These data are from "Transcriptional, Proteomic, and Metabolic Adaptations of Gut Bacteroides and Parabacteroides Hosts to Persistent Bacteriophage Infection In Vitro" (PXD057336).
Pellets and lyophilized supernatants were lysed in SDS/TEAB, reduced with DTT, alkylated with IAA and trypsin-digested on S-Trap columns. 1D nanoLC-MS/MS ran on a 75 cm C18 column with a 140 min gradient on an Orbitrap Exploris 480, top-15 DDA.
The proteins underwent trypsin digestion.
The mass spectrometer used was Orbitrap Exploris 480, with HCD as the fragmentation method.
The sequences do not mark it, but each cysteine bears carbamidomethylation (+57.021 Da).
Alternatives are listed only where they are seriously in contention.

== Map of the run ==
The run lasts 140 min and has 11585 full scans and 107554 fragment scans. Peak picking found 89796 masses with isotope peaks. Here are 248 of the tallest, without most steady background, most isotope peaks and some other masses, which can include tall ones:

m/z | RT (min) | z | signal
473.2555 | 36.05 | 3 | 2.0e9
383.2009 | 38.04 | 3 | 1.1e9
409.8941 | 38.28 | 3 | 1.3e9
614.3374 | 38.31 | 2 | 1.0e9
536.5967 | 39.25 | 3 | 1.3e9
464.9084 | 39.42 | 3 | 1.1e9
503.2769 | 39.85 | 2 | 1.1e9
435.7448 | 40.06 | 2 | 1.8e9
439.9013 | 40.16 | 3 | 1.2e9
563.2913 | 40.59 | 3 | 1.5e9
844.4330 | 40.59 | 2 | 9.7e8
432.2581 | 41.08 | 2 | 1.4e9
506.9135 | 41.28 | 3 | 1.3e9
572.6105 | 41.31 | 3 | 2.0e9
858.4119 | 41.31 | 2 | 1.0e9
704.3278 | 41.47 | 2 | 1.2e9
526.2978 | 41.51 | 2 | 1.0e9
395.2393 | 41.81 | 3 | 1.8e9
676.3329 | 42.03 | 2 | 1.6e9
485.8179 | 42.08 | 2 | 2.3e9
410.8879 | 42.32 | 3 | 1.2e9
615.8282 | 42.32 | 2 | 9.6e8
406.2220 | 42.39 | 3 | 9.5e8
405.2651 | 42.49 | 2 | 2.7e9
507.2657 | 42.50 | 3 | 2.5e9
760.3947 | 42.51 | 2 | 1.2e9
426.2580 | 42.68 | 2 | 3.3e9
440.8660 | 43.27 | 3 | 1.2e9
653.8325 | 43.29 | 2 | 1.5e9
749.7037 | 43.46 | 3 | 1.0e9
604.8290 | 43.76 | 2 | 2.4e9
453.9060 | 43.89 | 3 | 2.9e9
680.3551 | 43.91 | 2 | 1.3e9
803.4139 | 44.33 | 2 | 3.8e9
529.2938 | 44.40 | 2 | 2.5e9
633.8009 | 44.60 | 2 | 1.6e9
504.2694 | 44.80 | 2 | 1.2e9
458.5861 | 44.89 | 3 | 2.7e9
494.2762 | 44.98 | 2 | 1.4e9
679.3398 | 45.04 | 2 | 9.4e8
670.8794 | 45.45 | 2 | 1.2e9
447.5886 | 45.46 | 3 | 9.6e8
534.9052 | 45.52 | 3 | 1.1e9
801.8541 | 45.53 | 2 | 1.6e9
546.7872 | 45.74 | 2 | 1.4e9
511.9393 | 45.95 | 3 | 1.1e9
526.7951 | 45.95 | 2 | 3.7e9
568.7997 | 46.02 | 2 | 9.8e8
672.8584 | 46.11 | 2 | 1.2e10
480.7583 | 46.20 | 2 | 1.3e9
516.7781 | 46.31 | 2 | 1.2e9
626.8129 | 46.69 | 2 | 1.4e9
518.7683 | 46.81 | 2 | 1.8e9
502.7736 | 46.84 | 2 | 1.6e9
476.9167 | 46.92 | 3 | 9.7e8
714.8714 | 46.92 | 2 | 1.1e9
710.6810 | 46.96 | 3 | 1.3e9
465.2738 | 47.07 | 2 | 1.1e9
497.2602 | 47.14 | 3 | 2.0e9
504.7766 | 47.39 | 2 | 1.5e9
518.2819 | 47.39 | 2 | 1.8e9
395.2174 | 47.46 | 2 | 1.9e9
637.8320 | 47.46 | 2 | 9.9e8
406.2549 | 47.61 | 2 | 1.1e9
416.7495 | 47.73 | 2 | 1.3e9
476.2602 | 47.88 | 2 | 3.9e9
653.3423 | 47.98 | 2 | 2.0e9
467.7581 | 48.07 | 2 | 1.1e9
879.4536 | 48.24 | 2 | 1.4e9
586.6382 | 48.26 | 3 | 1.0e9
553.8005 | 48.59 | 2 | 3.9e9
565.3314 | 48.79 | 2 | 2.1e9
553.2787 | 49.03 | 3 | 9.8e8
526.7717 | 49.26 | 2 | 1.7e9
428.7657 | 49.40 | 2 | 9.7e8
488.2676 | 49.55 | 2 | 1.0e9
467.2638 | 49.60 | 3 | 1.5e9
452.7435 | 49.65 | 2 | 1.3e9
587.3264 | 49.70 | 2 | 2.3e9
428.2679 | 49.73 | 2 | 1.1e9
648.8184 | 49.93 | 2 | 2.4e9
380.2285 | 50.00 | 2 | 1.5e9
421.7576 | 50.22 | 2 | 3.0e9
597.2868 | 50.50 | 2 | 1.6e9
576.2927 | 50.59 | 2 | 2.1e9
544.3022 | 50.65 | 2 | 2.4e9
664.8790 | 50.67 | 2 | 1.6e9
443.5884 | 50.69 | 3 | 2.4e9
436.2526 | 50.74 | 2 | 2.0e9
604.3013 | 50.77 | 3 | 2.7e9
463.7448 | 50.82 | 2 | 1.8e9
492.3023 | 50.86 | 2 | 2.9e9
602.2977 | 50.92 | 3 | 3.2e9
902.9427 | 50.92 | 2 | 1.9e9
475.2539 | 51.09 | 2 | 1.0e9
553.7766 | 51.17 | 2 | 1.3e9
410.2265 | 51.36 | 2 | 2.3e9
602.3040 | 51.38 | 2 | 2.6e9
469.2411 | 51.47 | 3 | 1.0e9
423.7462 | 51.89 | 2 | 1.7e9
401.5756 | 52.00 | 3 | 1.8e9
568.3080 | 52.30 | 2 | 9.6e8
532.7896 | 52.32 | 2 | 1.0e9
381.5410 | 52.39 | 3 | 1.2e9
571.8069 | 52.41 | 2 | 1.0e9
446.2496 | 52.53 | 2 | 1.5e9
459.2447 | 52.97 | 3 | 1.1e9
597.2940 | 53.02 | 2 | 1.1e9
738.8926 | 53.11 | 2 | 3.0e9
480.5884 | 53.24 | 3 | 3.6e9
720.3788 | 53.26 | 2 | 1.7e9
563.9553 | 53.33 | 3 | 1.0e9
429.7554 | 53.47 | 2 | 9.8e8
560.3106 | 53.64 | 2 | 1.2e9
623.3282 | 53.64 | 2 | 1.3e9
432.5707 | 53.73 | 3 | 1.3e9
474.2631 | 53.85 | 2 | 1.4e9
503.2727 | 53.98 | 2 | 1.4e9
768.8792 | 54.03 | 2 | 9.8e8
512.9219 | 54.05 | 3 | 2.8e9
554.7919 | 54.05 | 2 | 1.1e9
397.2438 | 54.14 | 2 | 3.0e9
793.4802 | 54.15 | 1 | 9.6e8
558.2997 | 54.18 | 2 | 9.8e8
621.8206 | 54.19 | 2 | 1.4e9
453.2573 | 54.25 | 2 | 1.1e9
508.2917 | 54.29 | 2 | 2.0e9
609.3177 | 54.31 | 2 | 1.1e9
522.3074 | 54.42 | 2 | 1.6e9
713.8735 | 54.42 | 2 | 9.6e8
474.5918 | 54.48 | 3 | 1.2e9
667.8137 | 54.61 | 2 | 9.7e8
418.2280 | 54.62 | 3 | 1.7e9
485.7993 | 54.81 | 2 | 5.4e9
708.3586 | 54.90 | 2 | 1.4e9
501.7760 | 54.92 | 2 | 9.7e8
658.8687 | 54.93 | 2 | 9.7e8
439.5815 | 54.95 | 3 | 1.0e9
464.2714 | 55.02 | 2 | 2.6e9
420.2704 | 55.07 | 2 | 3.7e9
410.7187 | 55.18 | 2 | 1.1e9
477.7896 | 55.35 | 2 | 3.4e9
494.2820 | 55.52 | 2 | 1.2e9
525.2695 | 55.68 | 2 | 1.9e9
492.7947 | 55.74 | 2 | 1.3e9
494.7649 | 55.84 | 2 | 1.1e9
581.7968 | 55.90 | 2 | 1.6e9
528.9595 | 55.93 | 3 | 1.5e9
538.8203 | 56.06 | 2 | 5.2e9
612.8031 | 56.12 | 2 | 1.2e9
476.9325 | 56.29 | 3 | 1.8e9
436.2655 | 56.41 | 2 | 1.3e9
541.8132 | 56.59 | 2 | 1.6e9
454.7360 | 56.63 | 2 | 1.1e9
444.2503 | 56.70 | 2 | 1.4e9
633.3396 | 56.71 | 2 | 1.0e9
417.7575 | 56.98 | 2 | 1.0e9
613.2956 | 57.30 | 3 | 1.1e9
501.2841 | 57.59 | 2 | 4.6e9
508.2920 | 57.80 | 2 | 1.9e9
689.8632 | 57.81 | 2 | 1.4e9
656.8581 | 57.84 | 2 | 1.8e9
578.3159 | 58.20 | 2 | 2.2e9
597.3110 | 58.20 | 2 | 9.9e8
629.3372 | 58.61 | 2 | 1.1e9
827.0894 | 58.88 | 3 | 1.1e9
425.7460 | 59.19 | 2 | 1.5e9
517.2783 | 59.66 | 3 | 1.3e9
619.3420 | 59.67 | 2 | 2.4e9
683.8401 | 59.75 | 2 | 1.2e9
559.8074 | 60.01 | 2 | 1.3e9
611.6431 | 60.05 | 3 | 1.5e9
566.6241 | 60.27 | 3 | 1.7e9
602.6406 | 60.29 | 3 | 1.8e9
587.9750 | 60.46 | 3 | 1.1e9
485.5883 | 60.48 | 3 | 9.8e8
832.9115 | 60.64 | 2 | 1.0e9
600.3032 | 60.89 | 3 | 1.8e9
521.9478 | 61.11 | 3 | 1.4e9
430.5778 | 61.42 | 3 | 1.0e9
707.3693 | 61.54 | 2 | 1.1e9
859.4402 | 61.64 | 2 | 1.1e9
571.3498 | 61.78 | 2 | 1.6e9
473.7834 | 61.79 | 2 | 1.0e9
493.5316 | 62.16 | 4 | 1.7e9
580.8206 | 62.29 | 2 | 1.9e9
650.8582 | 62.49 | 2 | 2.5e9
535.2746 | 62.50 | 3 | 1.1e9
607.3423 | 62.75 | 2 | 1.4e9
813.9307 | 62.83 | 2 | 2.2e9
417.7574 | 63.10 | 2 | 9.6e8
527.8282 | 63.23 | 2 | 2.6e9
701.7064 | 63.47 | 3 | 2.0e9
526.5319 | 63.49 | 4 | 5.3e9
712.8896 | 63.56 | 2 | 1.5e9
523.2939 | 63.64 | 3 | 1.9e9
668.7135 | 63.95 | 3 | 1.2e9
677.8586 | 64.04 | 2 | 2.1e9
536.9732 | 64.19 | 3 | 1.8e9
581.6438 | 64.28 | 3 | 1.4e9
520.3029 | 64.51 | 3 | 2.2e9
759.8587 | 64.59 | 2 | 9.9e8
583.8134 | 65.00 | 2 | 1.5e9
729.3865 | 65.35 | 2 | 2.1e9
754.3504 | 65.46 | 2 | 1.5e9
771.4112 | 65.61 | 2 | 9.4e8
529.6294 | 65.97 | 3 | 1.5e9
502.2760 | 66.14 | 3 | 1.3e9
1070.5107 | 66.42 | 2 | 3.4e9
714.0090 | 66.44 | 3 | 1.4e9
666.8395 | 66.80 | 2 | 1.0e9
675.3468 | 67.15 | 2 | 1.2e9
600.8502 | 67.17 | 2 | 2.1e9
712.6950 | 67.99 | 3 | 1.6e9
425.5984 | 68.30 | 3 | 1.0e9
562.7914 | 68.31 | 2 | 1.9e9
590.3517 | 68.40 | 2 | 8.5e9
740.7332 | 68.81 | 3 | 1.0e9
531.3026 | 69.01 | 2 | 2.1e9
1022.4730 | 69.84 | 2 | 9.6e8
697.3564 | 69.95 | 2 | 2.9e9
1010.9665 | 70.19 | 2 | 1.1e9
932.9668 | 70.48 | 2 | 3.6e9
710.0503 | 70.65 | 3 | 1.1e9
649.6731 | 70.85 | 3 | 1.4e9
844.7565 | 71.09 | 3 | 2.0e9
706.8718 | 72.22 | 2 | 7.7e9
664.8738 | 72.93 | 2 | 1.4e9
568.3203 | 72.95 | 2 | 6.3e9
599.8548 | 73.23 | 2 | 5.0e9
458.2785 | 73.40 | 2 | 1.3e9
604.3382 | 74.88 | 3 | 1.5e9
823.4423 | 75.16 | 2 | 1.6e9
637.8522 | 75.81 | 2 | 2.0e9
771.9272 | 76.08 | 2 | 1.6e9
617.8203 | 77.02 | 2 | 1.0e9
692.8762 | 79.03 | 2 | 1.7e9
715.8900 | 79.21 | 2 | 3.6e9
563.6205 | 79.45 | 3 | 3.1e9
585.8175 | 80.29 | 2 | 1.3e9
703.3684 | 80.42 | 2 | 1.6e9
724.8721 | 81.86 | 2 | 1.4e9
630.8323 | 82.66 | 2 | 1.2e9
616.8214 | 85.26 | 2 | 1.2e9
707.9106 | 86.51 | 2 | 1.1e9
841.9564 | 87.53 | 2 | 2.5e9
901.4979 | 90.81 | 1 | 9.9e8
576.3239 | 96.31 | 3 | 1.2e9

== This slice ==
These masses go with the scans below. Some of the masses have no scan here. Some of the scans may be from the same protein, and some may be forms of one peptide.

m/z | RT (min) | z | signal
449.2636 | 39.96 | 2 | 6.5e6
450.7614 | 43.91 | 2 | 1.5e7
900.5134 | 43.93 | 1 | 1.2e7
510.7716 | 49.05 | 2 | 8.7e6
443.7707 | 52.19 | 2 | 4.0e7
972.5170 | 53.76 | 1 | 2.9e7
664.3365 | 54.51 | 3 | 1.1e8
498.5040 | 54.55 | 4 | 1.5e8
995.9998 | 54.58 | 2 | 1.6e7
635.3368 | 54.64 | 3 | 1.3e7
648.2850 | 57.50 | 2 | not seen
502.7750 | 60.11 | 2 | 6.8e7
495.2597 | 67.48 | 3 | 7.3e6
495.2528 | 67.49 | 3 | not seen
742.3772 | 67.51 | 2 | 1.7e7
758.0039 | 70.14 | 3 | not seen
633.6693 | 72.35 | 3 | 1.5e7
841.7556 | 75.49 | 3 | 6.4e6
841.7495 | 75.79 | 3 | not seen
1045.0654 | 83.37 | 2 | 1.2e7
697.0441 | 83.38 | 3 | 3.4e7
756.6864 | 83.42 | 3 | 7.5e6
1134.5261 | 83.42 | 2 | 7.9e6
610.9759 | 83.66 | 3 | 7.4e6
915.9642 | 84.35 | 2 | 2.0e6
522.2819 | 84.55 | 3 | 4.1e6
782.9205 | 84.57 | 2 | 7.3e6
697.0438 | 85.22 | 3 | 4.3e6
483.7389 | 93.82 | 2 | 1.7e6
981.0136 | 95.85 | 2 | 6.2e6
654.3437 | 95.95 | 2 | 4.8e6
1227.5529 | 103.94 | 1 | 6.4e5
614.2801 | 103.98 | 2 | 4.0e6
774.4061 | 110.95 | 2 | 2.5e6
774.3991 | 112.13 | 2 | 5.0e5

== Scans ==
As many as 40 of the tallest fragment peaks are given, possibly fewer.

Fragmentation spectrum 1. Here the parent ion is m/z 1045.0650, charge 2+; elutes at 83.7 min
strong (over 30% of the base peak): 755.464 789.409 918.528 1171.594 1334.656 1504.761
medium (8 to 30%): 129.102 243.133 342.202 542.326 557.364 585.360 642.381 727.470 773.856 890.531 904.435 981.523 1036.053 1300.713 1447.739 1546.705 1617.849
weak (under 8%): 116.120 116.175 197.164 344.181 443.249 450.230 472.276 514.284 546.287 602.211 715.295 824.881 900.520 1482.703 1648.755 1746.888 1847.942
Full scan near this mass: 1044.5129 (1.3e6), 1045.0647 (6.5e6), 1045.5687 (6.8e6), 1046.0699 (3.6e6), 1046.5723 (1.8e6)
Best hit: KITELGIYPAVDPLESTSR
Confidence: 0.99
Explained peaks: 450.230 -> y4, 789.409 -> y7, 904.435 -> y8, 1171.594 -> y11, 1334.656 -> y12, 1447.739 -> y13, 1504.761 -> y14, 1617.849 -> y15, 1746.888 -> y16, 1847.942 -> y17, 472.276 -> b4, 585.360 -> b5, 642.381 -> b6, 755.464 -> b7, 918.528 -> b8, 1300.713 -> b12, 900.520 -> b8-18, 557.364 -> a5, 727.470 -> a7, 890.531 -> a8, 1036.053 -> p-18^2, 243.133 -> internal-EL, 344.181 -> internal-ITE

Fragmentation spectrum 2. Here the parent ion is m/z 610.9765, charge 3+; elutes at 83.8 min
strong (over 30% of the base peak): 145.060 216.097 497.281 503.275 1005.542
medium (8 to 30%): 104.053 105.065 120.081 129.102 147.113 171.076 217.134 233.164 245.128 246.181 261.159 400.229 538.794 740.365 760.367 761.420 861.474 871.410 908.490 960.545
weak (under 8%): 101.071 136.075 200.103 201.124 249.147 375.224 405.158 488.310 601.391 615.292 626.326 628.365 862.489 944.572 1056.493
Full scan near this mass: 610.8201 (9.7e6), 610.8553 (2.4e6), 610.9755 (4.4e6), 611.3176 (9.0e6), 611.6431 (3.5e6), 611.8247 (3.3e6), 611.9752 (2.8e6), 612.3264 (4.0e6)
Best hit: SQVSLIFGQMNEPPGAR
Confidence: 0.99
Explained peaks: 400.229 -> y4, 497.281 -> y5, 249.147 -> y5^2, 626.326 -> y6, 740.365 -> y7, 871.410 -> y8, 1056.493 -> y10, 216.097 -> b2, 628.365 -> b6, 101.071 -> imm Q, 104.053 -> imm M, 120.081 -> imm F
Further peaks fit a co-eluting peptide: SGAPFCLLEVK/2 at m/z 610.82, with 145.060 -> b2, 147.113 -> y1, 246.181 -> y2, 375.224 -> y3, 488.310 -> y4, 601.391 -> y5, 761.420 -> y6, 908.490 -> y7, 1005.542 -> y8

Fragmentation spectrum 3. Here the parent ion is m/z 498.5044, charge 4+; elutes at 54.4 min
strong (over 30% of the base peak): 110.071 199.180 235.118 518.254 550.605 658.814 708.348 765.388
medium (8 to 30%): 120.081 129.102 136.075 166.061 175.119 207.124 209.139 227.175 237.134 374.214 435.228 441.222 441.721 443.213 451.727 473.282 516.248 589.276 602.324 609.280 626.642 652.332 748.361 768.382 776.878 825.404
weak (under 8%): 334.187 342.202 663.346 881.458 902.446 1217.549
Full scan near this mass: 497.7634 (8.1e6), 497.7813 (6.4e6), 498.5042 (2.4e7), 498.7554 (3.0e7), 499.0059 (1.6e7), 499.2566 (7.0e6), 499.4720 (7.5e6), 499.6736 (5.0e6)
Best hit: ILDPHVVGEEHYEVAQR
Confidence: 0.99
Explained peaks: 175.119 -> y1, 374.214 -> y3, 473.282 -> y4, 602.324 -> y5, 765.388 -> y6, 902.446 -> y7, 451.727 -> y7^2, 516.248 -> y8^2, 1217.549 -> y10, 609.280 -> y10^2, 658.814 -> y11^2, 708.348 -> y12^2, 776.878 -> y13^2, 518.254 -> y13^3, 825.404 -> y14^2, 550.605 -> y14^3, 626.642 -> y16^3, 227.175 -> b2, 342.202 -> b3, 748.361 -> y6-17, 443.213 -> y7-17^2, 199.180 -> a2, 207.124 -> internal-PH-28, 209.139 -> internal-HV-28, 235.118 -> internal-PH, 237.134 -> internal-HV, 334.187 -> internal-PHV, 110.071 -> imm H, 136.075 -> imm Y

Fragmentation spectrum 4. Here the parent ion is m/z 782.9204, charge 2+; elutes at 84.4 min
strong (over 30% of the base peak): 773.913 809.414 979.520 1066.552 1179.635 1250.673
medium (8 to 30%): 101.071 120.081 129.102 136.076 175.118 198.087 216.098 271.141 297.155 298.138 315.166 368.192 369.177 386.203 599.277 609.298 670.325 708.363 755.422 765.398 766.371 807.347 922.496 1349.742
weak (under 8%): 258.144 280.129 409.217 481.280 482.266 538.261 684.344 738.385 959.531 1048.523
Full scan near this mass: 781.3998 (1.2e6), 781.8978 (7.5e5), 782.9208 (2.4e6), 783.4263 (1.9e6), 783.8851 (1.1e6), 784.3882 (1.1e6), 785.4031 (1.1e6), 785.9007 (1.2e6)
Best hit: QSVALSGLTVAESFR
Confidence: 0.99
Explained peaks: 175.118 -> y1, 409.217 -> y3, 538.261 -> y4, 609.298 -> y5, 708.363 -> y6, 809.414 -> y7, 922.496 -> y8, 979.520 -> y9, 1066.552 -> y10, 1179.635 -> y11, 1250.673 -> y12, 1349.742 -> y13, 216.098 -> b2, 315.166 -> b3, 386.203 -> b4, 198.087 -> b2-18, 297.155 -> b3-18, 298.138 -> b3-17, 368.192 -> b4-18, 369.177 -> b4-17, 481.280 -> b5-18, 101.071 -> a1, 773.913 -> p-18^2, 258.144 -> internal-SVA, 120.081 -> imm F

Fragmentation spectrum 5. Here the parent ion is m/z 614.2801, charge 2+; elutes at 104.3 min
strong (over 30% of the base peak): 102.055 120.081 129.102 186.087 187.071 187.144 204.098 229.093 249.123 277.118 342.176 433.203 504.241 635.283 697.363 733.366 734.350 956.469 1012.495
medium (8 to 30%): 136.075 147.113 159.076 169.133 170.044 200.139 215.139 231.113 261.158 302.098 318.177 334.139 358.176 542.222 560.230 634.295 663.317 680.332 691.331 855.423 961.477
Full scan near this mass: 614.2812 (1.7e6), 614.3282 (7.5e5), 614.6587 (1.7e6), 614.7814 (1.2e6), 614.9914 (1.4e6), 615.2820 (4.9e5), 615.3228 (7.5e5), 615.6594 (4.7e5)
Best hit: EFVDSLFGENA
Confidence: 0.90
Explained peaks: 204.098 -> y2, 277.118 -> b2, 691.331 -> b6, 186.087 -> y2-18, 187.071 -> y2-17, 358.176 -> b3-18, 560.230 -> b5-18, 102.055 -> a1, 249.123 -> a2, 334.139 -> internal-FGE, 120.081 -> imm F
Further peaks fit a co-eluting peptide: NNLLGNALANIVMANGNK/3 at m/z 614.33, with 147.113 -> y1, 229.093 -> b2, 261.158 -> y2, 318.177 -> y3, 342.176 -> b3, 634.295 -> y6, 697.363 -> b7, 733.366 -> y7

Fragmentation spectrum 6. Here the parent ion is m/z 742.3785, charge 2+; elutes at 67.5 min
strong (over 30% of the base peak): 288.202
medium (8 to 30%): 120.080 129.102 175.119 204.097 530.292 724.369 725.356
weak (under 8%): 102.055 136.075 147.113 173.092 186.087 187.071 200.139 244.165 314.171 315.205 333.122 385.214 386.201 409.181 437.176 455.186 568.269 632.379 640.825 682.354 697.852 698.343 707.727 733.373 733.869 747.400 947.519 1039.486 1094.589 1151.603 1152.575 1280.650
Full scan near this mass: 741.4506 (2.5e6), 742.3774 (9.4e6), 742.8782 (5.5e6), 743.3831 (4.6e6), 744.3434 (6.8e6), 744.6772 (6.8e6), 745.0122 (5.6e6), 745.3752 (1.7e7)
Best hit: KKEFVDSLFGENA
Confidence: 0.99
Explained peaks: 204.097 -> y2, 632.379 -> b5, 747.400 -> b6, 947.519 -> b8, 1094.589 -> b9, 1151.603 -> b10, 1280.650 -> b11, 640.825 -> b11^2, 697.852 -> b12^2, 186.087 -> y2-18, 187.071 -> y2-17, 733.373 -> p-18^2, 733.869 -> p-17^2, 102.055 -> imm E, 120.080 -> imm F

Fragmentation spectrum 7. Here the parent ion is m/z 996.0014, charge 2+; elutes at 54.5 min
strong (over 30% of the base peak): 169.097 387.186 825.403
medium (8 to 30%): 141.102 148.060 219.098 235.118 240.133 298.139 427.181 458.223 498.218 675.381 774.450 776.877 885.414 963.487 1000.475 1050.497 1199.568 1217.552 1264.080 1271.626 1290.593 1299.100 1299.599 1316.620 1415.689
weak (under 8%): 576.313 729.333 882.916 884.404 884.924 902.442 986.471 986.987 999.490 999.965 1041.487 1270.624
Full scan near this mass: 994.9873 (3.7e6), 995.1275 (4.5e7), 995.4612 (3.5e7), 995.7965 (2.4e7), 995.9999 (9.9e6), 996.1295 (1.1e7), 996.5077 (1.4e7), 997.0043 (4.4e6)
The same neutral mass as scan 3, at another charge and at about the same time. Shared peaks include that scan's y7, y10, y13^2 and y14^2.
Best hit: ILDPHVVGEEHYEVAQR
Confidence: 0.90
Explained peaks: 902.442 -> y7, 1217.552 -> y10, 1316.620 -> y11, 1415.689 -> y12, 776.877 -> y13^2, 825.403 -> y14^2, 882.916 -> y15^2, 576.313 -> b5, 675.381 -> b6, 774.450 -> b7, 885.414 -> y7-17, 1299.599 -> y11-17, 986.987 -> p-18^2, 235.118 -> internal-PH

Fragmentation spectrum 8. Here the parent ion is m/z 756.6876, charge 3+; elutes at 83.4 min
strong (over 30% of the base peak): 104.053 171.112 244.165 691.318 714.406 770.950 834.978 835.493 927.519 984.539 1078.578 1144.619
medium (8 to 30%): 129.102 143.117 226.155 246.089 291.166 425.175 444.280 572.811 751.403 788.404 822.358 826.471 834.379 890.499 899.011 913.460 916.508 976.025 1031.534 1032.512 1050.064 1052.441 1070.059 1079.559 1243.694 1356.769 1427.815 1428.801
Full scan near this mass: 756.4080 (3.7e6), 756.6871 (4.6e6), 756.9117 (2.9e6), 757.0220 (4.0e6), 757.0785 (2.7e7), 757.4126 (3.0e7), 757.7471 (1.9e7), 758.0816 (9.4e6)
Best hit: MPSAVGYQPTLATEMGAMQER
Confidence: 0.60
Explained peaks: 691.318 -> y6, 822.358 -> y7, 1052.441 -> y9, 834.379 -> b8, 104.053 -> imm M
Further peaks fit a co-eluting peptide: LGMNGQQIALVLDKQTDSLPK/3 at m/z 757.08, with 171.112 -> b2, 244.165 -> y2, 444.280 -> y4, 913.460 -> b9, 916.508 -> y8, 1031.534 -> y9, 1144.619 -> y10, 1243.694 -> y11, 1356.769 -> y12, 1427.815 -> y13

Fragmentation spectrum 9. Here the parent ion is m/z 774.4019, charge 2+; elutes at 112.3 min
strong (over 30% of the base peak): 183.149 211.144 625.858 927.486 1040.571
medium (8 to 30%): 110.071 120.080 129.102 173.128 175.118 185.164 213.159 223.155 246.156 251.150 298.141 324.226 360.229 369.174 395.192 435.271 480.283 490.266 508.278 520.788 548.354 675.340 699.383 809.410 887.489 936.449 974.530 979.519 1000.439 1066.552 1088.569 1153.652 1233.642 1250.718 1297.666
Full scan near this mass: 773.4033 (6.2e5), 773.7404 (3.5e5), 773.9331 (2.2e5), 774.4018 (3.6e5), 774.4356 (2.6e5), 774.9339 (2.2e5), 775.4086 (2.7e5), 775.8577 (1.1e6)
Relative to scan 4, the neutral mass is about 17.04 Da lighter. Shared peaks include scan 4's y1, y7, y9 and y10. Shifted by that mass: that scan's b4 to 369.174.
Best hit: [-17.0265]-QSVALSGLTVAESFR
Confidence: 0.85
Explained peaks: 175.118 -> y1, 809.410 -> y7, 979.519 -> y9, 490.266 -> y9^2, 1066.552 -> y10, 298.141 -> b3, 369.174 -> b4, 1233.642 -> y12-17, 120.080 -> imm F

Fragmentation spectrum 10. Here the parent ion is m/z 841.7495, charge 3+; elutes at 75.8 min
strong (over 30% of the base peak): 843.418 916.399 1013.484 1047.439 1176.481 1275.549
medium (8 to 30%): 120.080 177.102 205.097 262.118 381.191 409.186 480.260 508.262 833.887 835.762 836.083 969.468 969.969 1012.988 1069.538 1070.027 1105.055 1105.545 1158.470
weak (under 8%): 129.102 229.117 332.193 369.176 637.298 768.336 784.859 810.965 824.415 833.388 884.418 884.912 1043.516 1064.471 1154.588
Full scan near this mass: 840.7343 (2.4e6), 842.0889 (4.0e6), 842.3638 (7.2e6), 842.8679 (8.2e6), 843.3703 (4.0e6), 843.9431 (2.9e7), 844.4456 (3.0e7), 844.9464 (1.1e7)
Best hit: QSVALSGLTVAESFRDQGAETGGSR
Confidence: 0.90
Explained peaks: 833.887 -> y16^2, 884.418 -> y17^2, 969.468 -> y19^2, 1012.988 -> y20^2, 1069.538 -> y21^2, 1105.055 -> y22^2, 1154.588 -> y23^2, 369.176 -> b4-17, 835.762 -> p-18^3, 836.083 -> p-17^3, 120.080 -> imm F, 884.912 -> y17^2 13C, 969.969 -> y19^2 13C, 1013.484 -> y20^2 13C
Further peaks fit a co-eluting peptide: GFGFVEMPNDEEGQK/2 at m/z 842.36, with 205.097 -> b2, 262.118 -> b3, 332.193 -> y3, 409.186 -> b4, 637.298 -> b6, 768.336 -> b7, 916.399 -> y8, 1047.439 -> y9, 1176.481 -> y10, 1275.549 -> y11

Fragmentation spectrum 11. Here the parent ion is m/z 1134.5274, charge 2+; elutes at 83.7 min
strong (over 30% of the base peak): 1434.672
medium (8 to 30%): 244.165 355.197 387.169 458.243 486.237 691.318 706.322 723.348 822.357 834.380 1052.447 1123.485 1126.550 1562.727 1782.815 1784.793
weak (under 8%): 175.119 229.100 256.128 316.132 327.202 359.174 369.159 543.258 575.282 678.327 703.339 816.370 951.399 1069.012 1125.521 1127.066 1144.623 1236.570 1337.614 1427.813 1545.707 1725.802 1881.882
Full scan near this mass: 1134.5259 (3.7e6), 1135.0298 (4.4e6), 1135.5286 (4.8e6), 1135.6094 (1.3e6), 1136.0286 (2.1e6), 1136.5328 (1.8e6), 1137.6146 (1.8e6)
Best hit: MPSAVGYQPTLATEMGAMQER
Confidence: 0.99
Explained peaks: 175.119 -> y1, 691.318 -> y6, 822.357 -> y7, 951.399 -> y8, 1052.447 -> y9, 1123.485 -> y10, 1236.570 -> y11, 1337.614 -> y12, 1434.672 -> y13, 1562.727 -> y14, 1725.802 -> y15, 1782.815 -> y16, 1881.882 -> y17, 1069.012 -> y20^2, 229.100 -> b2, 316.132 -> b3, 387.169 -> b4, 486.237 -> b5, 543.258 -> b6, 706.322 -> b7, 834.380 -> b8, 1545.707 -> y14-17, 369.159 -> b4-18, 816.370 -> b8-18, 359.174 -> a4, 458.243 -> a5, 678.327 -> a7, 1125.521 -> p-18^2, 256.128 -> internal-PSA, 355.197 -> internal-PSAV, 575.282 -> internal-PSAVGY

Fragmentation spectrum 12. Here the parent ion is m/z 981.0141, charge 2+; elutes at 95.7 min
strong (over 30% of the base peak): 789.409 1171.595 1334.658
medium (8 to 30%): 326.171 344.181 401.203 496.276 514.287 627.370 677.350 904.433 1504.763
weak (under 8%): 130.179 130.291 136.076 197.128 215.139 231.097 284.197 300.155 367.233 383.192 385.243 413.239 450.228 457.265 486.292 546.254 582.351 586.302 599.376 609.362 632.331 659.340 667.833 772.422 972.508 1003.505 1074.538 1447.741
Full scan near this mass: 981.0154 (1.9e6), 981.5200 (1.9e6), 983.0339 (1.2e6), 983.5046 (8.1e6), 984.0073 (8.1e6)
Compared with scan 1, this peptide measures about 128.10 Da lighter. Shared peaks include that scan's y4, y7, y8, y11, y12, y13 and y14. Moved by the same mass: that scan's b4 to 344.181 (b3 here), b5 to 457.265 (b4 here), b6 to 514.287 (b5 here), b7 to 627.370 (b6 here).
Best hit: ITELGIYPAVDPLESTSR
Confidence: 0.99
Explained peaks: 450.228 -> y4, 789.409 -> y7, 904.433 -> y8, 1003.505 -> y9, 1074.538 -> y10, 1171.595 -> y11, 586.302 -> y11^2, 1334.658 -> y12, 667.833 -> y12^2, 1447.741 -> y13, 1504.763 -> y14, 215.139 -> b2, 344.181 -> b3, 457.265 -> b4, 514.287 -> b5, 627.370 -> b6, 197.128 -> b2-18, 326.171 -> b3-18, 496.276 -> b5-18, 609.362 -> b6-18, 772.422 -> b7-18, 486.292 -> a5, 599.376 -> a6, 972.508 -> p-17^2, 231.097 -> internal-TE, 284.197 -> internal-LGI, 300.155 -> internal-ELG, 383.192 -> internal-PAVD, 401.203 -> internal-TELG, 413.239 -> internal-ELGI, 136.076 -> imm Y

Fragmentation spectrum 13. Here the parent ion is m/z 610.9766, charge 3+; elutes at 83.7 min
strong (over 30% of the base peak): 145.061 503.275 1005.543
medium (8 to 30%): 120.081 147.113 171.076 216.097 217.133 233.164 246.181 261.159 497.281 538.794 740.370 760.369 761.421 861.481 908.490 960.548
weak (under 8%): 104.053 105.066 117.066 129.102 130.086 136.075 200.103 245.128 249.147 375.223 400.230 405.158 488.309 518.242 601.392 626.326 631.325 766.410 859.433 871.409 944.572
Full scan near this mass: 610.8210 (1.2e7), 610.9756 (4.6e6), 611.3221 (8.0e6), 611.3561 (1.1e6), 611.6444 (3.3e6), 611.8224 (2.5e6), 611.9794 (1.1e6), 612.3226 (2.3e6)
The same precursor as scan 2 and at about the same time. The peaks in common include scan 2's b2, y4, y5, y5^2, y6, y7 and y8.
Best hit: SQVSLIFGQMNEPPGAR
Confidence: 0.90
Explained peaks: 400.230 -> y4, 497.281 -> y5, 249.147 -> y5^2, 626.326 -> y6, 740.370 -> y7, 871.409 -> y8, 216.097 -> b2, 104.053 -> imm M, 120.081 -> imm F
Further peaks fit a co-eluting peptide: SGAPFCLLEVK/2 at m/z 610.82, with 145.061 -> b2, 147.113 -> y1, 246.181 -> y2, 375.223 -> y3, 488.309 -> y4, 601.392 -> y5, 761.421 -> y6, 908.490 -> y7, 1005.543 -> y8

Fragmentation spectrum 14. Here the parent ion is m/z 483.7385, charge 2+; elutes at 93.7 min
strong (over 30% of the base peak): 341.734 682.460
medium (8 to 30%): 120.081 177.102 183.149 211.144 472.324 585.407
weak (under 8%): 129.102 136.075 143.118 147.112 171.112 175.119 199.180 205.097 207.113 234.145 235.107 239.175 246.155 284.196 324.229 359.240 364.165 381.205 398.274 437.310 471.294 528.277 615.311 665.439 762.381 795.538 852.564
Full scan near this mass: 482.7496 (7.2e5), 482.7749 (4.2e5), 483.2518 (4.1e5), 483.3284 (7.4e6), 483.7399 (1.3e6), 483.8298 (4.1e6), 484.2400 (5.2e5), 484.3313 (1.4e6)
Best hit: GFFSFFSK
Confidence: 0.99
Explained peaks: 147.112 -> y1, 234.145 -> y2, 528.277 -> y4, 615.311 -> y5, 762.381 -> y6, 205.097 -> b2, 129.102 -> y1-18, 177.102 -> a2, 120.081 -> imm F
Further peaks fit a co-eluting peptide: LGIPLLIAR/2 at m/z 483.33, with 171.112 -> b2, 175.119 -> y1, 246.155 -> y2, 284.196 -> b3, 359.240 -> y3, 472.324 -> y4, 585.407 -> y5, 682.460 -> y6, 795.538 -> y7, 852.564 -> y8

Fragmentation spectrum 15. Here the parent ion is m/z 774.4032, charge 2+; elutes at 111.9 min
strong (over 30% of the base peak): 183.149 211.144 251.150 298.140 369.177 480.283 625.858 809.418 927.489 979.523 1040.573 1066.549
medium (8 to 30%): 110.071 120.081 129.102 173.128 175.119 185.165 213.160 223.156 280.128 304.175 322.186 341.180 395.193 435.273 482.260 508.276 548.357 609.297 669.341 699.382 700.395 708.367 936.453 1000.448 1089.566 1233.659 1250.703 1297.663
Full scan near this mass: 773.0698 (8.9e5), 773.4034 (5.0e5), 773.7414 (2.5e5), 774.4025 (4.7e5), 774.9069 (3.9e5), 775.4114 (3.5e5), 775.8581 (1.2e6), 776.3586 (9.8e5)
Same precursor as scan 9 and at about the same time. Shared peaks include scan 9's b3, b4, y1, y7, y9 and y10.
Best hit: [-17.0265]-QSVALSGLTVAESFR
Confidence: 0.99
Explained peaks: 175.119 -> y1, 322.186 -> y2, 609.297 -> y5, 708.367 -> y6, 809.418 -> y7, 979.523 -> y9, 1066.549 -> y10, 298.140 -> b3, 369.177 -> b4, 482.260 -> b5, 304.175 -> y2-18, 1233.659 -> y12-17, 280.128 -> b3-18, 341.180 -> a4, 120.081 -> imm F

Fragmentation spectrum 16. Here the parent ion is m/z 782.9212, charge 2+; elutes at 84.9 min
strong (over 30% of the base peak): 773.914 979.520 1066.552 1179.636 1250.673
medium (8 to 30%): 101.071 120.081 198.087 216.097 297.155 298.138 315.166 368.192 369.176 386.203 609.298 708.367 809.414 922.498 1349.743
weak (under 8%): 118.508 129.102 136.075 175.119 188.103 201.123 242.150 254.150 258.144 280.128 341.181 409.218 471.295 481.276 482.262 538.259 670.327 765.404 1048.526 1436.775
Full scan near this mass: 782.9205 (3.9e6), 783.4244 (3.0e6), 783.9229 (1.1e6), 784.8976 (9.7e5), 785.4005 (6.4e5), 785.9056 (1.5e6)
Same precursor as scan 4 and at about the same time. The peaks in common include that scan's y6, y7, y8, y9, y10, y11, y12 and y13.
Best hit: QSVALSGLTVAESFR
Confidence: 0.99
Explained peaks: 175.119 -> y1, 409.218 -> y3, 538.259 -> y4, 609.298 -> y5, 708.367 -> y6, 809.414 -> y7, 922.498 -> y8, 979.520 -> y9, 1066.552 -> y10, 1179.636 -> y11, 1250.673 -> y12, 1349.743 -> y13, 1436.775 -> y14, 216.097 -> b2, 315.166 -> b3, 386.203 -> b4, 198.087 -> b2-18, 297.155 -> b3-18, 298.138 -> b3-17, 368.192 -> b4-18, 369.176 -> b4-17, 481.276 -> b5-18, 482.262 -> b5-17, 101.071 -> a1, 188.103 -> a2, 773.914 -> p-18^2, 201.123 -> internal-LS, 258.144 -> internal-SVA, 120.081 -> imm F

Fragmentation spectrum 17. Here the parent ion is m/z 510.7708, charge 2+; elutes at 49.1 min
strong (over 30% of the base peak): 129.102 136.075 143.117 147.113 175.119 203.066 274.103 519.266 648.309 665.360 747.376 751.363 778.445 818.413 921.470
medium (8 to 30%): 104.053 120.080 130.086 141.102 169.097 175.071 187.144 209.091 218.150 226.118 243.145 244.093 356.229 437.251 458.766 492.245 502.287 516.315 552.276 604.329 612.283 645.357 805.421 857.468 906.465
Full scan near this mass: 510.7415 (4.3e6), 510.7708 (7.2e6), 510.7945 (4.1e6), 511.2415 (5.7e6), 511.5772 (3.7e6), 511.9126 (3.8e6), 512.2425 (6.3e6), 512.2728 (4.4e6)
Best hit: VGLM[+15.9949]NELTK
Confidence: 0.99
Explained peaks: 147.113 -> y1, 604.329 -> y5, 751.363 -> y6, 921.470 -> y8, 130.086 -> y1-17, 857.468 -> y8-64, 129.102 -> a2, 104.053 -> imm M
Further peaks fit a co-eluting peptide: SDAVEASWR/2 at m/z 510.74, with 175.119 -> y1, 203.066 -> b2, 274.103 -> b3, 519.266 -> y4, 648.309 -> y5, 747.376 -> y6, 818.413 -> y7

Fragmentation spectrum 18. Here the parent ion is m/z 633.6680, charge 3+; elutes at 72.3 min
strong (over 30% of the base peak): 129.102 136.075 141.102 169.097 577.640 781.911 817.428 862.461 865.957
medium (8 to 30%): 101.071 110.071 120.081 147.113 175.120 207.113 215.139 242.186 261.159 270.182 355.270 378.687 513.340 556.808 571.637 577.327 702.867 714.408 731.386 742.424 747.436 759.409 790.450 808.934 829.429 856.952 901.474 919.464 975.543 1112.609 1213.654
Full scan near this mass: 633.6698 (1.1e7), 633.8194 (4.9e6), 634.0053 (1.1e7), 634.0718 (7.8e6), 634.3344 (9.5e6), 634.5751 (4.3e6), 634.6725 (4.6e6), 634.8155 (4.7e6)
Best hit: PAPATTFTHLDATTVLSR
Confidence: 0.99
Explained peaks: 175.120 -> y1, 747.436 -> y7, 862.461 -> y8, 975.543 -> y9, 1112.609 -> y10, 556.808 -> y10^2, 1213.654 -> y11, 731.386 -> y13^2, 781.911 -> y14^2, 817.428 -> y15^2, 865.957 -> y16^2, 577.640 -> y16^3, 901.474 -> y17^2, 169.097 -> b2, 856.952 -> y16-18^2, 141.102 -> a2, 110.071 -> imm H, 120.081 -> imm F

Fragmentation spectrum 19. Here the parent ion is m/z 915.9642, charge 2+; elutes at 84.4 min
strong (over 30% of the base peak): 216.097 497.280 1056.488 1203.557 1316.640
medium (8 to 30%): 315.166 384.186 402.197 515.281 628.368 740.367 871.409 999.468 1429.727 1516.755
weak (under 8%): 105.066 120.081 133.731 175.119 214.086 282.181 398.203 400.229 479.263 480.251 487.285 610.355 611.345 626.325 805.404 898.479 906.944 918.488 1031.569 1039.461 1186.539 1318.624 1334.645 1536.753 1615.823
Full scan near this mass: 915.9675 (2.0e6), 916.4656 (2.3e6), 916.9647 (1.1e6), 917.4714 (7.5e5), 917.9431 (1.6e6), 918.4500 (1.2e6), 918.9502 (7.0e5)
The same neutral mass as scan 13, at another charge. Shared peaks include that scan's b2, y4, y5, y6, y7 and y8.
Best hit: SQVSLIFGQMNEPPGAR
Confidence: 0.99
Explained peaks: 175.119 -> y1, 400.229 -> y4, 497.280 -> y5, 626.325 -> y6, 740.367 -> y7, 871.409 -> y8, 999.468 -> y9, 1056.488 -> y10, 1203.557 -> y11, 1316.640 -> y12, 1429.727 -> y13, 1516.755 -> y14, 1615.823 -> y15, 216.097 -> b2, 315.166 -> b3, 402.197 -> b4, 515.281 -> b5, 628.368 -> b6, 1334.645 -> b12, 480.251 -> y5-17, 1039.461 -> y10-17, 1186.539 -> y11-17, 384.186 -> b4-18, 610.355 -> b6-18, 611.345 -> b6-17, 487.285 -> a5, 120.081 -> imm F

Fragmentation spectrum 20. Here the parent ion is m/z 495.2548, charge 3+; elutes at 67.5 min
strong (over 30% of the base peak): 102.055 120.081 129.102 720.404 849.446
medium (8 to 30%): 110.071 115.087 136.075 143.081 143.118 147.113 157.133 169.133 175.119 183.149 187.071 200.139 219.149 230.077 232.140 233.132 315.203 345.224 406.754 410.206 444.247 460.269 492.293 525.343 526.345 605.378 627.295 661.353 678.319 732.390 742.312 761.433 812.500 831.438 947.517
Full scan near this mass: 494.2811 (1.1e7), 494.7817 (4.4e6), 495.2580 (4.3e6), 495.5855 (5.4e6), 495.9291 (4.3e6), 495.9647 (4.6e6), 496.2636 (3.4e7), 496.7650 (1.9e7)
Best hit: KKEFVDSLFGENA
Confidence: 0.90
Explained peaks: 678.319 -> y12^2, 129.102 -> b2^2, 947.517 -> b8, 187.071 -> y2-17, 102.055 -> imm E, 120.081 -> imm F

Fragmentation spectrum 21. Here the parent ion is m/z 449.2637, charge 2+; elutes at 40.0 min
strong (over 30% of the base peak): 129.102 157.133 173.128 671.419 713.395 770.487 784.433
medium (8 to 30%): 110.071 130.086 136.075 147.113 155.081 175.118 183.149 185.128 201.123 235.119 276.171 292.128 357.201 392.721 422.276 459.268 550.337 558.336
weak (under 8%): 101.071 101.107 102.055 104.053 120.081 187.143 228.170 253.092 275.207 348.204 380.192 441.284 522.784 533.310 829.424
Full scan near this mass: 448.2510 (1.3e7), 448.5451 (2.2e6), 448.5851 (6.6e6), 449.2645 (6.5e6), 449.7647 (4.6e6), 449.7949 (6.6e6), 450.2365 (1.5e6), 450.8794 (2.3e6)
Best hit: LAYQFKK
Confidence: 0.99
Explained peaks: 147.113 -> y1, 275.207 -> y2, 422.276 -> y3, 550.337 -> y4, 713.395 -> y5, 357.201 -> y5^2, 784.433 -> y6, 392.721 -> y6^2, 185.128 -> b2, 129.102 -> y1-18, 130.086 -> y1-17, 533.310 -> y4-17, 157.133 -> a2, 276.171 -> internal-FK, 292.128 -> internal-YQ, 101.071 -> imm Q, 101.107 -> imm K, 120.081 -> imm F, 136.075 -> imm Y
Further peaks fit a co-eluting peptide: KVLVGNIR/2 at m/z 449.79, with 175.118 -> y1, 228.170 -> b2, 459.268 -> y4, 558.336 -> y5, 671.419 -> y6, 770.487 -> y7

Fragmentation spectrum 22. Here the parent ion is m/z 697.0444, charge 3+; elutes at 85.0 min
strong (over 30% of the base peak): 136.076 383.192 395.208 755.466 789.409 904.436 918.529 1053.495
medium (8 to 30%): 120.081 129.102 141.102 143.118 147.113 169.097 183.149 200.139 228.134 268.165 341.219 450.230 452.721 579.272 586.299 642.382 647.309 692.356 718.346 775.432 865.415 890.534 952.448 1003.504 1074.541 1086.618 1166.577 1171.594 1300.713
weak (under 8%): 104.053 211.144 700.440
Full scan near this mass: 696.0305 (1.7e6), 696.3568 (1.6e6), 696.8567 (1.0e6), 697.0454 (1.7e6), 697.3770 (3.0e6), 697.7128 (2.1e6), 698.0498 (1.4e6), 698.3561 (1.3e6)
Same neutral mass as scan 1, at another charge. The peaks in common include that scan's b6, b7, b8, b12, y4, y7, y8 and y11.
Best hit: KITELGIYPAVDPLESTSR
Confidence: 0.99
Explained peaks: 450.230 -> y4, 579.272 -> y5, 692.356 -> y6, 789.409 -> y7, 395.208 -> y7^2, 904.436 -> y8, 452.721 -> y8^2, 1003.504 -> y9, 1074.541 -> y10, 1171.594 -> y11, 586.299 -> y11^2, 642.382 -> b6, 755.466 -> b7, 918.529 -> b8, 1086.618 -> b10, 1300.713 -> b12, 890.534 -> a8, 141.102 -> internal-PA-28, 169.097 -> internal-PA, 183.149 -> internal-PL-28, 211.144 -> internal-PL, 268.165 -> internal-PAV, 383.192 -> internal-PAVD, 136.076 -> imm Y
Further peaks fit a co-eluting peptide: NLLTSFAGESQAR/2 at m/z 697.35, with 228.134 -> b2, 341.219 -> b3, 647.309 -> y6, 718.346 -> y7, 865.415 -> y8, 952.448 -> y9, 1053.495 -> y10, 1166.577 -> y11

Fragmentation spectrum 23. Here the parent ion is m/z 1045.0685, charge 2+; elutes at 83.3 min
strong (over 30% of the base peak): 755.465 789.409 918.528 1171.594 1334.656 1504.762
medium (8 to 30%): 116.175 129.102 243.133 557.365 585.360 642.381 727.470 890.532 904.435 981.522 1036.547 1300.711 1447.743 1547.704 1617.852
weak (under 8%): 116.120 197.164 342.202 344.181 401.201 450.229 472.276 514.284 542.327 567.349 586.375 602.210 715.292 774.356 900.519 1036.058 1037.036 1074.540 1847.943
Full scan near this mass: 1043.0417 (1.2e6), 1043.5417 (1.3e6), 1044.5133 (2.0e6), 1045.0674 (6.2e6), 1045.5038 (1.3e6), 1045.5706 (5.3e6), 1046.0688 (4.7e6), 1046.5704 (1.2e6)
The same precursor as scan 1 and at about the same time. The peaks in common include scan 1's y7, y8, y11, y12, y13, y14, y15 and y17.
Best hit: KITELGIYPAVDPLESTSR
Confidence: 0.90
Explained peaks: 450.229 -> y4, 789.409 -> y7, 904.435 -> y8, 1074.540 -> y10, 1171.594 -> y11, 1334.656 -> y12, 1447.743 -> y13, 1504.762 -> y14, 1617.852 -> y15, 1847.943 -> y17, 472.276 -> b4, 585.360 -> b5, 642.381 -> b6, 755.465 -> b7, 918.528 -> b8, 1300.711 -> b12, 567.349 -> b5-18, 900.519 -> b8-18, 557.365 -> a5, 727.470 -> a7, 890.532 -> a8, 1036.058 -> p-18^2, 1036.547 -> p-17^2, 243.133 -> internal-EL, 344.181 -> internal-ITE, 401.201 -> internal-TELG

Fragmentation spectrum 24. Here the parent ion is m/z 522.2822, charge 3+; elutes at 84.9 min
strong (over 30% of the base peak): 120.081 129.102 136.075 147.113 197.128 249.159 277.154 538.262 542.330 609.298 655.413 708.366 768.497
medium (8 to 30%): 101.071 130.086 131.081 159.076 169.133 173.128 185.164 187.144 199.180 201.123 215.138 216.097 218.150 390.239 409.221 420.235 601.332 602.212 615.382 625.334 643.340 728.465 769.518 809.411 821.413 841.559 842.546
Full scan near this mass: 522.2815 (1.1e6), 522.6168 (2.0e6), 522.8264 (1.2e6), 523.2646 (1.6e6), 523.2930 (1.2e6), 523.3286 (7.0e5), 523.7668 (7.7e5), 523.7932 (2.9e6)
The same neutral mass as scan 4, at another charge and at about the same time. The peaks in common include that scan's b2, y3, y4, y5, y6 and y7.
Best hit: QSVALSGLTVAESFR
Confidence: 0.99
Explained peaks: 409.221 -> y3, 538.262 -> y4, 609.298 -> y5, 708.366 -> y6, 809.411 -> y7, 216.097 -> b2, 643.340 -> b7, 625.334 -> b7-18, 101.071 -> a1, 120.081 -> imm F
Further peaks fit a co-eluting peptide: YLIIPLAGGK/2 at m/z 522.83, with 147.113 -> y1, 277.154 -> b2, 390.239 -> b3, 542.330 -> y6, 655.413 -> y7, 768.497 -> y8

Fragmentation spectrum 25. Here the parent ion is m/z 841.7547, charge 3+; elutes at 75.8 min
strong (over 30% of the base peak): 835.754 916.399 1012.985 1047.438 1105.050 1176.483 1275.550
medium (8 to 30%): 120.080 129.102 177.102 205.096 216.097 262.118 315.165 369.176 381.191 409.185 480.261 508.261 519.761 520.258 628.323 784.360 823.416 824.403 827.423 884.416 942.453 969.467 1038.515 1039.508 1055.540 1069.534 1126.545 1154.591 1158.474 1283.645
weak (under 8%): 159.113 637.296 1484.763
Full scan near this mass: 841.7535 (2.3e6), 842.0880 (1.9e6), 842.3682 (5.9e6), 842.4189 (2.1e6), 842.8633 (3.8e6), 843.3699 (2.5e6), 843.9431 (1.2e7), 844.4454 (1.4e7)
Same precursor as scan 10 and at about the same time. The peaks in common include that scan's y17^2, y19^2, y20^2, y21^2, y22^2 and y23^2.
Best hit: QSVALSGLTVAESFRDQGAETGGSR
Confidence: 0.90
Explained peaks: 784.360 -> y15^2, 884.416 -> y17^2, 969.467 -> y19^2, 1012.985 -> y20^2, 1069.534 -> y21^2, 1105.050 -> y22^2, 1154.591 -> y23^2, 216.097 -> b2, 315.165 -> b3, 369.176 -> b4-17, 835.754 -> p-18^3, 120.080 -> imm F
Further peaks fit a co-eluting peptide: GFGFVEMPNDEEGQK/2 at m/z 842.36, with 205.096 -> b2, 262.118 -> b3, 409.185 -> b4, 637.296 -> b6, 916.399 -> y8, 1047.438 -> y9, 1176.483 -> y10, 1275.550 -> y11

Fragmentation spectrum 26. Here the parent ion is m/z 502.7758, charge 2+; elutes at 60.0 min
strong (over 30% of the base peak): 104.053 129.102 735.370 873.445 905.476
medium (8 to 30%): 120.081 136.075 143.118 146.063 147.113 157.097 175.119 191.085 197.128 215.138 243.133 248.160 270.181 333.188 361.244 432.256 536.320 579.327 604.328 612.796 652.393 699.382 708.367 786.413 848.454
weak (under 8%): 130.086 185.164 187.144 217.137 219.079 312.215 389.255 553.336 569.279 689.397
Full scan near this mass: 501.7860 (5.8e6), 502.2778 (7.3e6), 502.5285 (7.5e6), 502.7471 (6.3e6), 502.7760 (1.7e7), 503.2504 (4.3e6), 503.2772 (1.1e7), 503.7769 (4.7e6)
Compared with scan 17, the neutral mass is about 15.99 Da lighter. The peaks in common include that scan's y1 and y5. Shifted by that mass: that scan's y6 to 735.370, y8 to 905.476.
Best hit: VGLMNELTK
Confidence: 0.99
Explained peaks: 147.113 -> y1, 248.160 -> y2, 361.244 -> y3, 604.328 -> y5, 735.370 -> y6, 848.454 -> y7, 905.476 -> y8, 157.097 -> b2, 270.181 -> b3, 130.086 -> y1-17, 129.102 -> a2, 187.144 -> internal-LT-28, 197.128 -> internal-LT-18, 215.138 -> internal-LT, 243.133 -> internal-EL, 104.053 -> imm M
Further peaks fit a co-eluting peptide: MSSYFLTR/2 at m/z 502.75, with 175.119 -> y1, 219.079 -> b2, 536.320 -> y4, 699.382 -> y5, 786.413 -> y6, 873.445 -> y7

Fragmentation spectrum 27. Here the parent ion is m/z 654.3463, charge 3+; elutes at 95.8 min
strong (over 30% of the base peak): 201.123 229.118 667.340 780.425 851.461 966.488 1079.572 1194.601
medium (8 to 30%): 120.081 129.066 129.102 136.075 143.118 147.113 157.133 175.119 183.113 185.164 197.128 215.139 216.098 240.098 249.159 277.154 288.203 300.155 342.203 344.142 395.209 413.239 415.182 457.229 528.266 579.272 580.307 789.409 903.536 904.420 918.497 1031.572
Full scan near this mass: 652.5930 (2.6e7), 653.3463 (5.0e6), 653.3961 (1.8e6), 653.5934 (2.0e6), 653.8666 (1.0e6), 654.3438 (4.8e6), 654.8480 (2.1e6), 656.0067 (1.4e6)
Compared with scan 22, this peptide measures about 128.09 Da lighter. Shared peaks include that scan's y5, y7 and y7^2.
Best hit: ITELGIYPAVDPLESTSR
Confidence: 0.90
Explained peaks: 175.119 -> y1, 579.272 -> y5, 789.409 -> y7, 395.209 -> y7^2, 215.139 -> b2, 197.128 -> b2-18, 136.075 -> imm Y
Further peaks fit a co-eluting peptide: LDLDALSYELR/2 at m/z 654.34, with 229.118 -> b2, 288.203 -> y2, 342.203 -> b3, 457.229 -> b4, 528.266 -> b5, 580.307 -> y4, 667.340 -> y5, 780.425 -> y6, 851.461 -> y7, 966.488 -> y8, 1079.572 -> y9, 1194.601 -> y10

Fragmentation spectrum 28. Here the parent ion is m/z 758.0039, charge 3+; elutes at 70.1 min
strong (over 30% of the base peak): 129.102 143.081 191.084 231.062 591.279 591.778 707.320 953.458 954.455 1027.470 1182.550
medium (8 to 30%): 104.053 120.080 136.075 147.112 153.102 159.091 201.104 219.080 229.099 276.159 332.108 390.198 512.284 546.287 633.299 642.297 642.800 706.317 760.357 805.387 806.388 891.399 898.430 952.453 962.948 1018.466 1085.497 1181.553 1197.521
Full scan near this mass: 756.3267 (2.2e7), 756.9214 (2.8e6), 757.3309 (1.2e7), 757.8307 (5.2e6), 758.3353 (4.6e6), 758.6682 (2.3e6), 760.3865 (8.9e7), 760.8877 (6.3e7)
Best hit: SMEEGNWDLSKVDYNEVEK
Confidence: 0.90
Explained peaks: 147.112 -> y1, 276.159 -> y2, 898.430 -> y15^2, 962.948 -> y16^2, 642.297 -> y16^3, 1027.470 -> y17^2, 219.080 -> b2, 129.102 -> y1-18, 1018.466 -> y17-18^2, 191.084 -> a2, 104.053 -> imm M, 136.075 -> imm Y, 159.091 -> imm W

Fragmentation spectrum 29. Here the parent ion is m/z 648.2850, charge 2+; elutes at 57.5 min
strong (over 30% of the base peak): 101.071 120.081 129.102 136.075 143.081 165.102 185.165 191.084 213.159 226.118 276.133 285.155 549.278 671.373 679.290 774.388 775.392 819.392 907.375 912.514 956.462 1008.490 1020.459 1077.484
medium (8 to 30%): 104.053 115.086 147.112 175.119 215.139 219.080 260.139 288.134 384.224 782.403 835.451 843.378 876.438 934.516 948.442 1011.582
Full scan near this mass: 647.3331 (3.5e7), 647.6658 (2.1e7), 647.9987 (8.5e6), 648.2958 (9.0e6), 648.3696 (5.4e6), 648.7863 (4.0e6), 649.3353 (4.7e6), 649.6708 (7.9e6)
Best hit: SMEEGNWDLSK
Confidence: 0.90
Explained peaks: 147.112 -> y1, 819.392 -> y7, 948.442 -> y8, 1077.484 -> y9, 219.080 -> b2, 129.102 -> y1-18, 191.084 -> a2, 104.053 -> imm M
Further peaks fit a co-eluting peptide: GVQVIQPIQADK/2 at m/z 648.37, with 285.155 -> b3, 384.224 -> b4, 671.373 -> y6, 912.514 -> y8, 1011.582 -> y9

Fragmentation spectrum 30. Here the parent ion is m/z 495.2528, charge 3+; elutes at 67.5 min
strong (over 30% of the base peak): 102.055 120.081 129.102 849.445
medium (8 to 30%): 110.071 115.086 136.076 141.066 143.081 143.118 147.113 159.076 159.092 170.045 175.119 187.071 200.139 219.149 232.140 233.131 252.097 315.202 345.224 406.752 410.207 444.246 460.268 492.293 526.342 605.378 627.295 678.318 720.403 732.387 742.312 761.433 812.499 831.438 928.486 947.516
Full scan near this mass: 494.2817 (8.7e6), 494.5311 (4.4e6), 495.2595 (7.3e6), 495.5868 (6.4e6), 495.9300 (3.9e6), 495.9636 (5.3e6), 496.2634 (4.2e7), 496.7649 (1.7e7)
Same precursor as scan 20 and at about the same time. Shared peaks include scan 20's b2^2, b8 and y12^2.
Best hit: KKEFVDSLFGENA
Confidence: 0.90
Explained peaks: 678.318 -> y12^2, 129.102 -> b2^2, 947.516 -> b8, 187.071 -> y2-17, 102.055 -> imm E, 120.081 -> imm F

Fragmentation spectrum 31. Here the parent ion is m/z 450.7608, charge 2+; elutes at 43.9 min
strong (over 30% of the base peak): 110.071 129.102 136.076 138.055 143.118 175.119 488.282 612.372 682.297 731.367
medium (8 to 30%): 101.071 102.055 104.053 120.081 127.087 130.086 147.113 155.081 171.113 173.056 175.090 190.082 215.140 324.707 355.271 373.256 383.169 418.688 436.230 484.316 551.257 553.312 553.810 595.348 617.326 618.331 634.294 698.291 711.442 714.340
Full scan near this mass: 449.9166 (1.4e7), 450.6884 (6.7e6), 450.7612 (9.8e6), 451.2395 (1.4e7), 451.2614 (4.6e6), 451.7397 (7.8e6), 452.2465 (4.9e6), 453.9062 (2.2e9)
Best hit: KLLEQVNG
Confidence: 0.90
Explained peaks: 190.082 -> y2, 355.271 -> b3, 484.316 -> b4, 612.372 -> b5, 711.442 -> b6, 173.056 -> y2-17, 595.348 -> b5-17, 101.071 -> imm Q, 102.055 -> imm E
Further peaks fit a co-eluting peptide: GLNEDVVR/2 at m/z 451.24, with 171.113 -> b2, 175.119 -> y1, 373.256 -> y3, 488.282 -> y4, 617.326 -> y5, 731.367 -> y6

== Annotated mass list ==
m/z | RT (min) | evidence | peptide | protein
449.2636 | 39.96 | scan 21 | LAYQFKK | ftsY
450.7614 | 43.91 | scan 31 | KLLEQVNG | atpD
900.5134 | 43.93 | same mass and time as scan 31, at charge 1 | KLLEQVNG | atpD
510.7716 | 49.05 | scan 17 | VGLM[+15.9949]NELTK | ftsY
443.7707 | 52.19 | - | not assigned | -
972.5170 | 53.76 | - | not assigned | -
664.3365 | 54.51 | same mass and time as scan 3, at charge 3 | ILDPHVVGEEHYEVAQR | atpD
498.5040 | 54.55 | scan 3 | ILDPHVVGEEHYEVAQR | atpD
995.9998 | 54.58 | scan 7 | ILDPHVVGEEHYEVAQR | atpD
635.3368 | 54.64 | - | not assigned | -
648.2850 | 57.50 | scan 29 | SMEEGNWDLSK | atpD
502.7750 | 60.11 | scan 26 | VGLMNELTK | ftsY
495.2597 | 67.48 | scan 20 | KKEFVDSLFGENA | ftsY
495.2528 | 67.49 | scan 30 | KKEFVDSLFGENA | ftsY
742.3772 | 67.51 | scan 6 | KKEFVDSLFGENA | ftsY
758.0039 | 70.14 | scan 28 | SMEEGNWDLSKVDYNEVEK | atpD
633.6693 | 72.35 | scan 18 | PAPATTFTHLDATTVLSR | atpD
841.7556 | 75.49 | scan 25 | QSVALSGLTVAESFRDQGAETGGSR | atpD
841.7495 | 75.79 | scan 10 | QSVALSGLTVAESFRDQGAETGGSR | atpD
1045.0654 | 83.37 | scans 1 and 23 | KITELGIYPAVDPLESTSR | atpD
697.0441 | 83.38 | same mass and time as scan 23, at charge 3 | KITELGIYPAVDPLESTSR | atpD
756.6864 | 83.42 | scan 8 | MPSAVGYQPTLATEMGAMQER (uncertain) | atpD, if the peptide is right
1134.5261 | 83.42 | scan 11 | MPSAVGYQPTLATEMGAMQER | atpD
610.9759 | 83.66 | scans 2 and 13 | SQVSLIFGQMNEPPGAR | atpD
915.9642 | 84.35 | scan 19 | SQVSLIFGQMNEPPGAR | atpD
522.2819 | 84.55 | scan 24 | QSVALSGLTVAESFR | atpD
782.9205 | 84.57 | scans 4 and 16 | QSVALSGLTVAESFR | atpD
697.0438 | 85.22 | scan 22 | KITELGIYPAVDPLESTSR | atpD
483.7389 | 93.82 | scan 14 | GFFSFFSK | ftsY
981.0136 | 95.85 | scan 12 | ITELGIYPAVDPLESTSR | atpD
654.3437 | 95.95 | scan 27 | ITELGIYPAVDPLESTSR | atpD
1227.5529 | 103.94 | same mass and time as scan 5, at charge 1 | EFVDSLFGENA | ftsY
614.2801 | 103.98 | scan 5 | EFVDSLFGENA | ftsY
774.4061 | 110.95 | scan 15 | [-17.0265]-QSVALSGLTVAESFR | atpD
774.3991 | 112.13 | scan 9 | [-17.0265]-QSVALSGLTVAESFR | atpD

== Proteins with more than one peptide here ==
- Scans 1, 2, 3, 4, 7, 9, 10, 11, 12, 13, 15, 16, 18, 19, 22, 23, 24, 25, 27, 28, 29 and 31: 11 peptides of ATP synthase subunit beta (atpD, A0A414L9H7, Bacteroides intestinalis). These scans cover residues 216-276, 302-322, 347-400 and 499-506 of its 506 residues. Scan 8 may belong here too.
- Scans 5, 6, 14, 17, 20, 21, 26 and 30: 5 peptides of Signal recognition particle receptor FtsY (ftsY, A0A412Y3V4, Bacteroides intestinalis). These scans cover residues 2-9, 135-141, 213-221 and 307-319 of its 319 residues.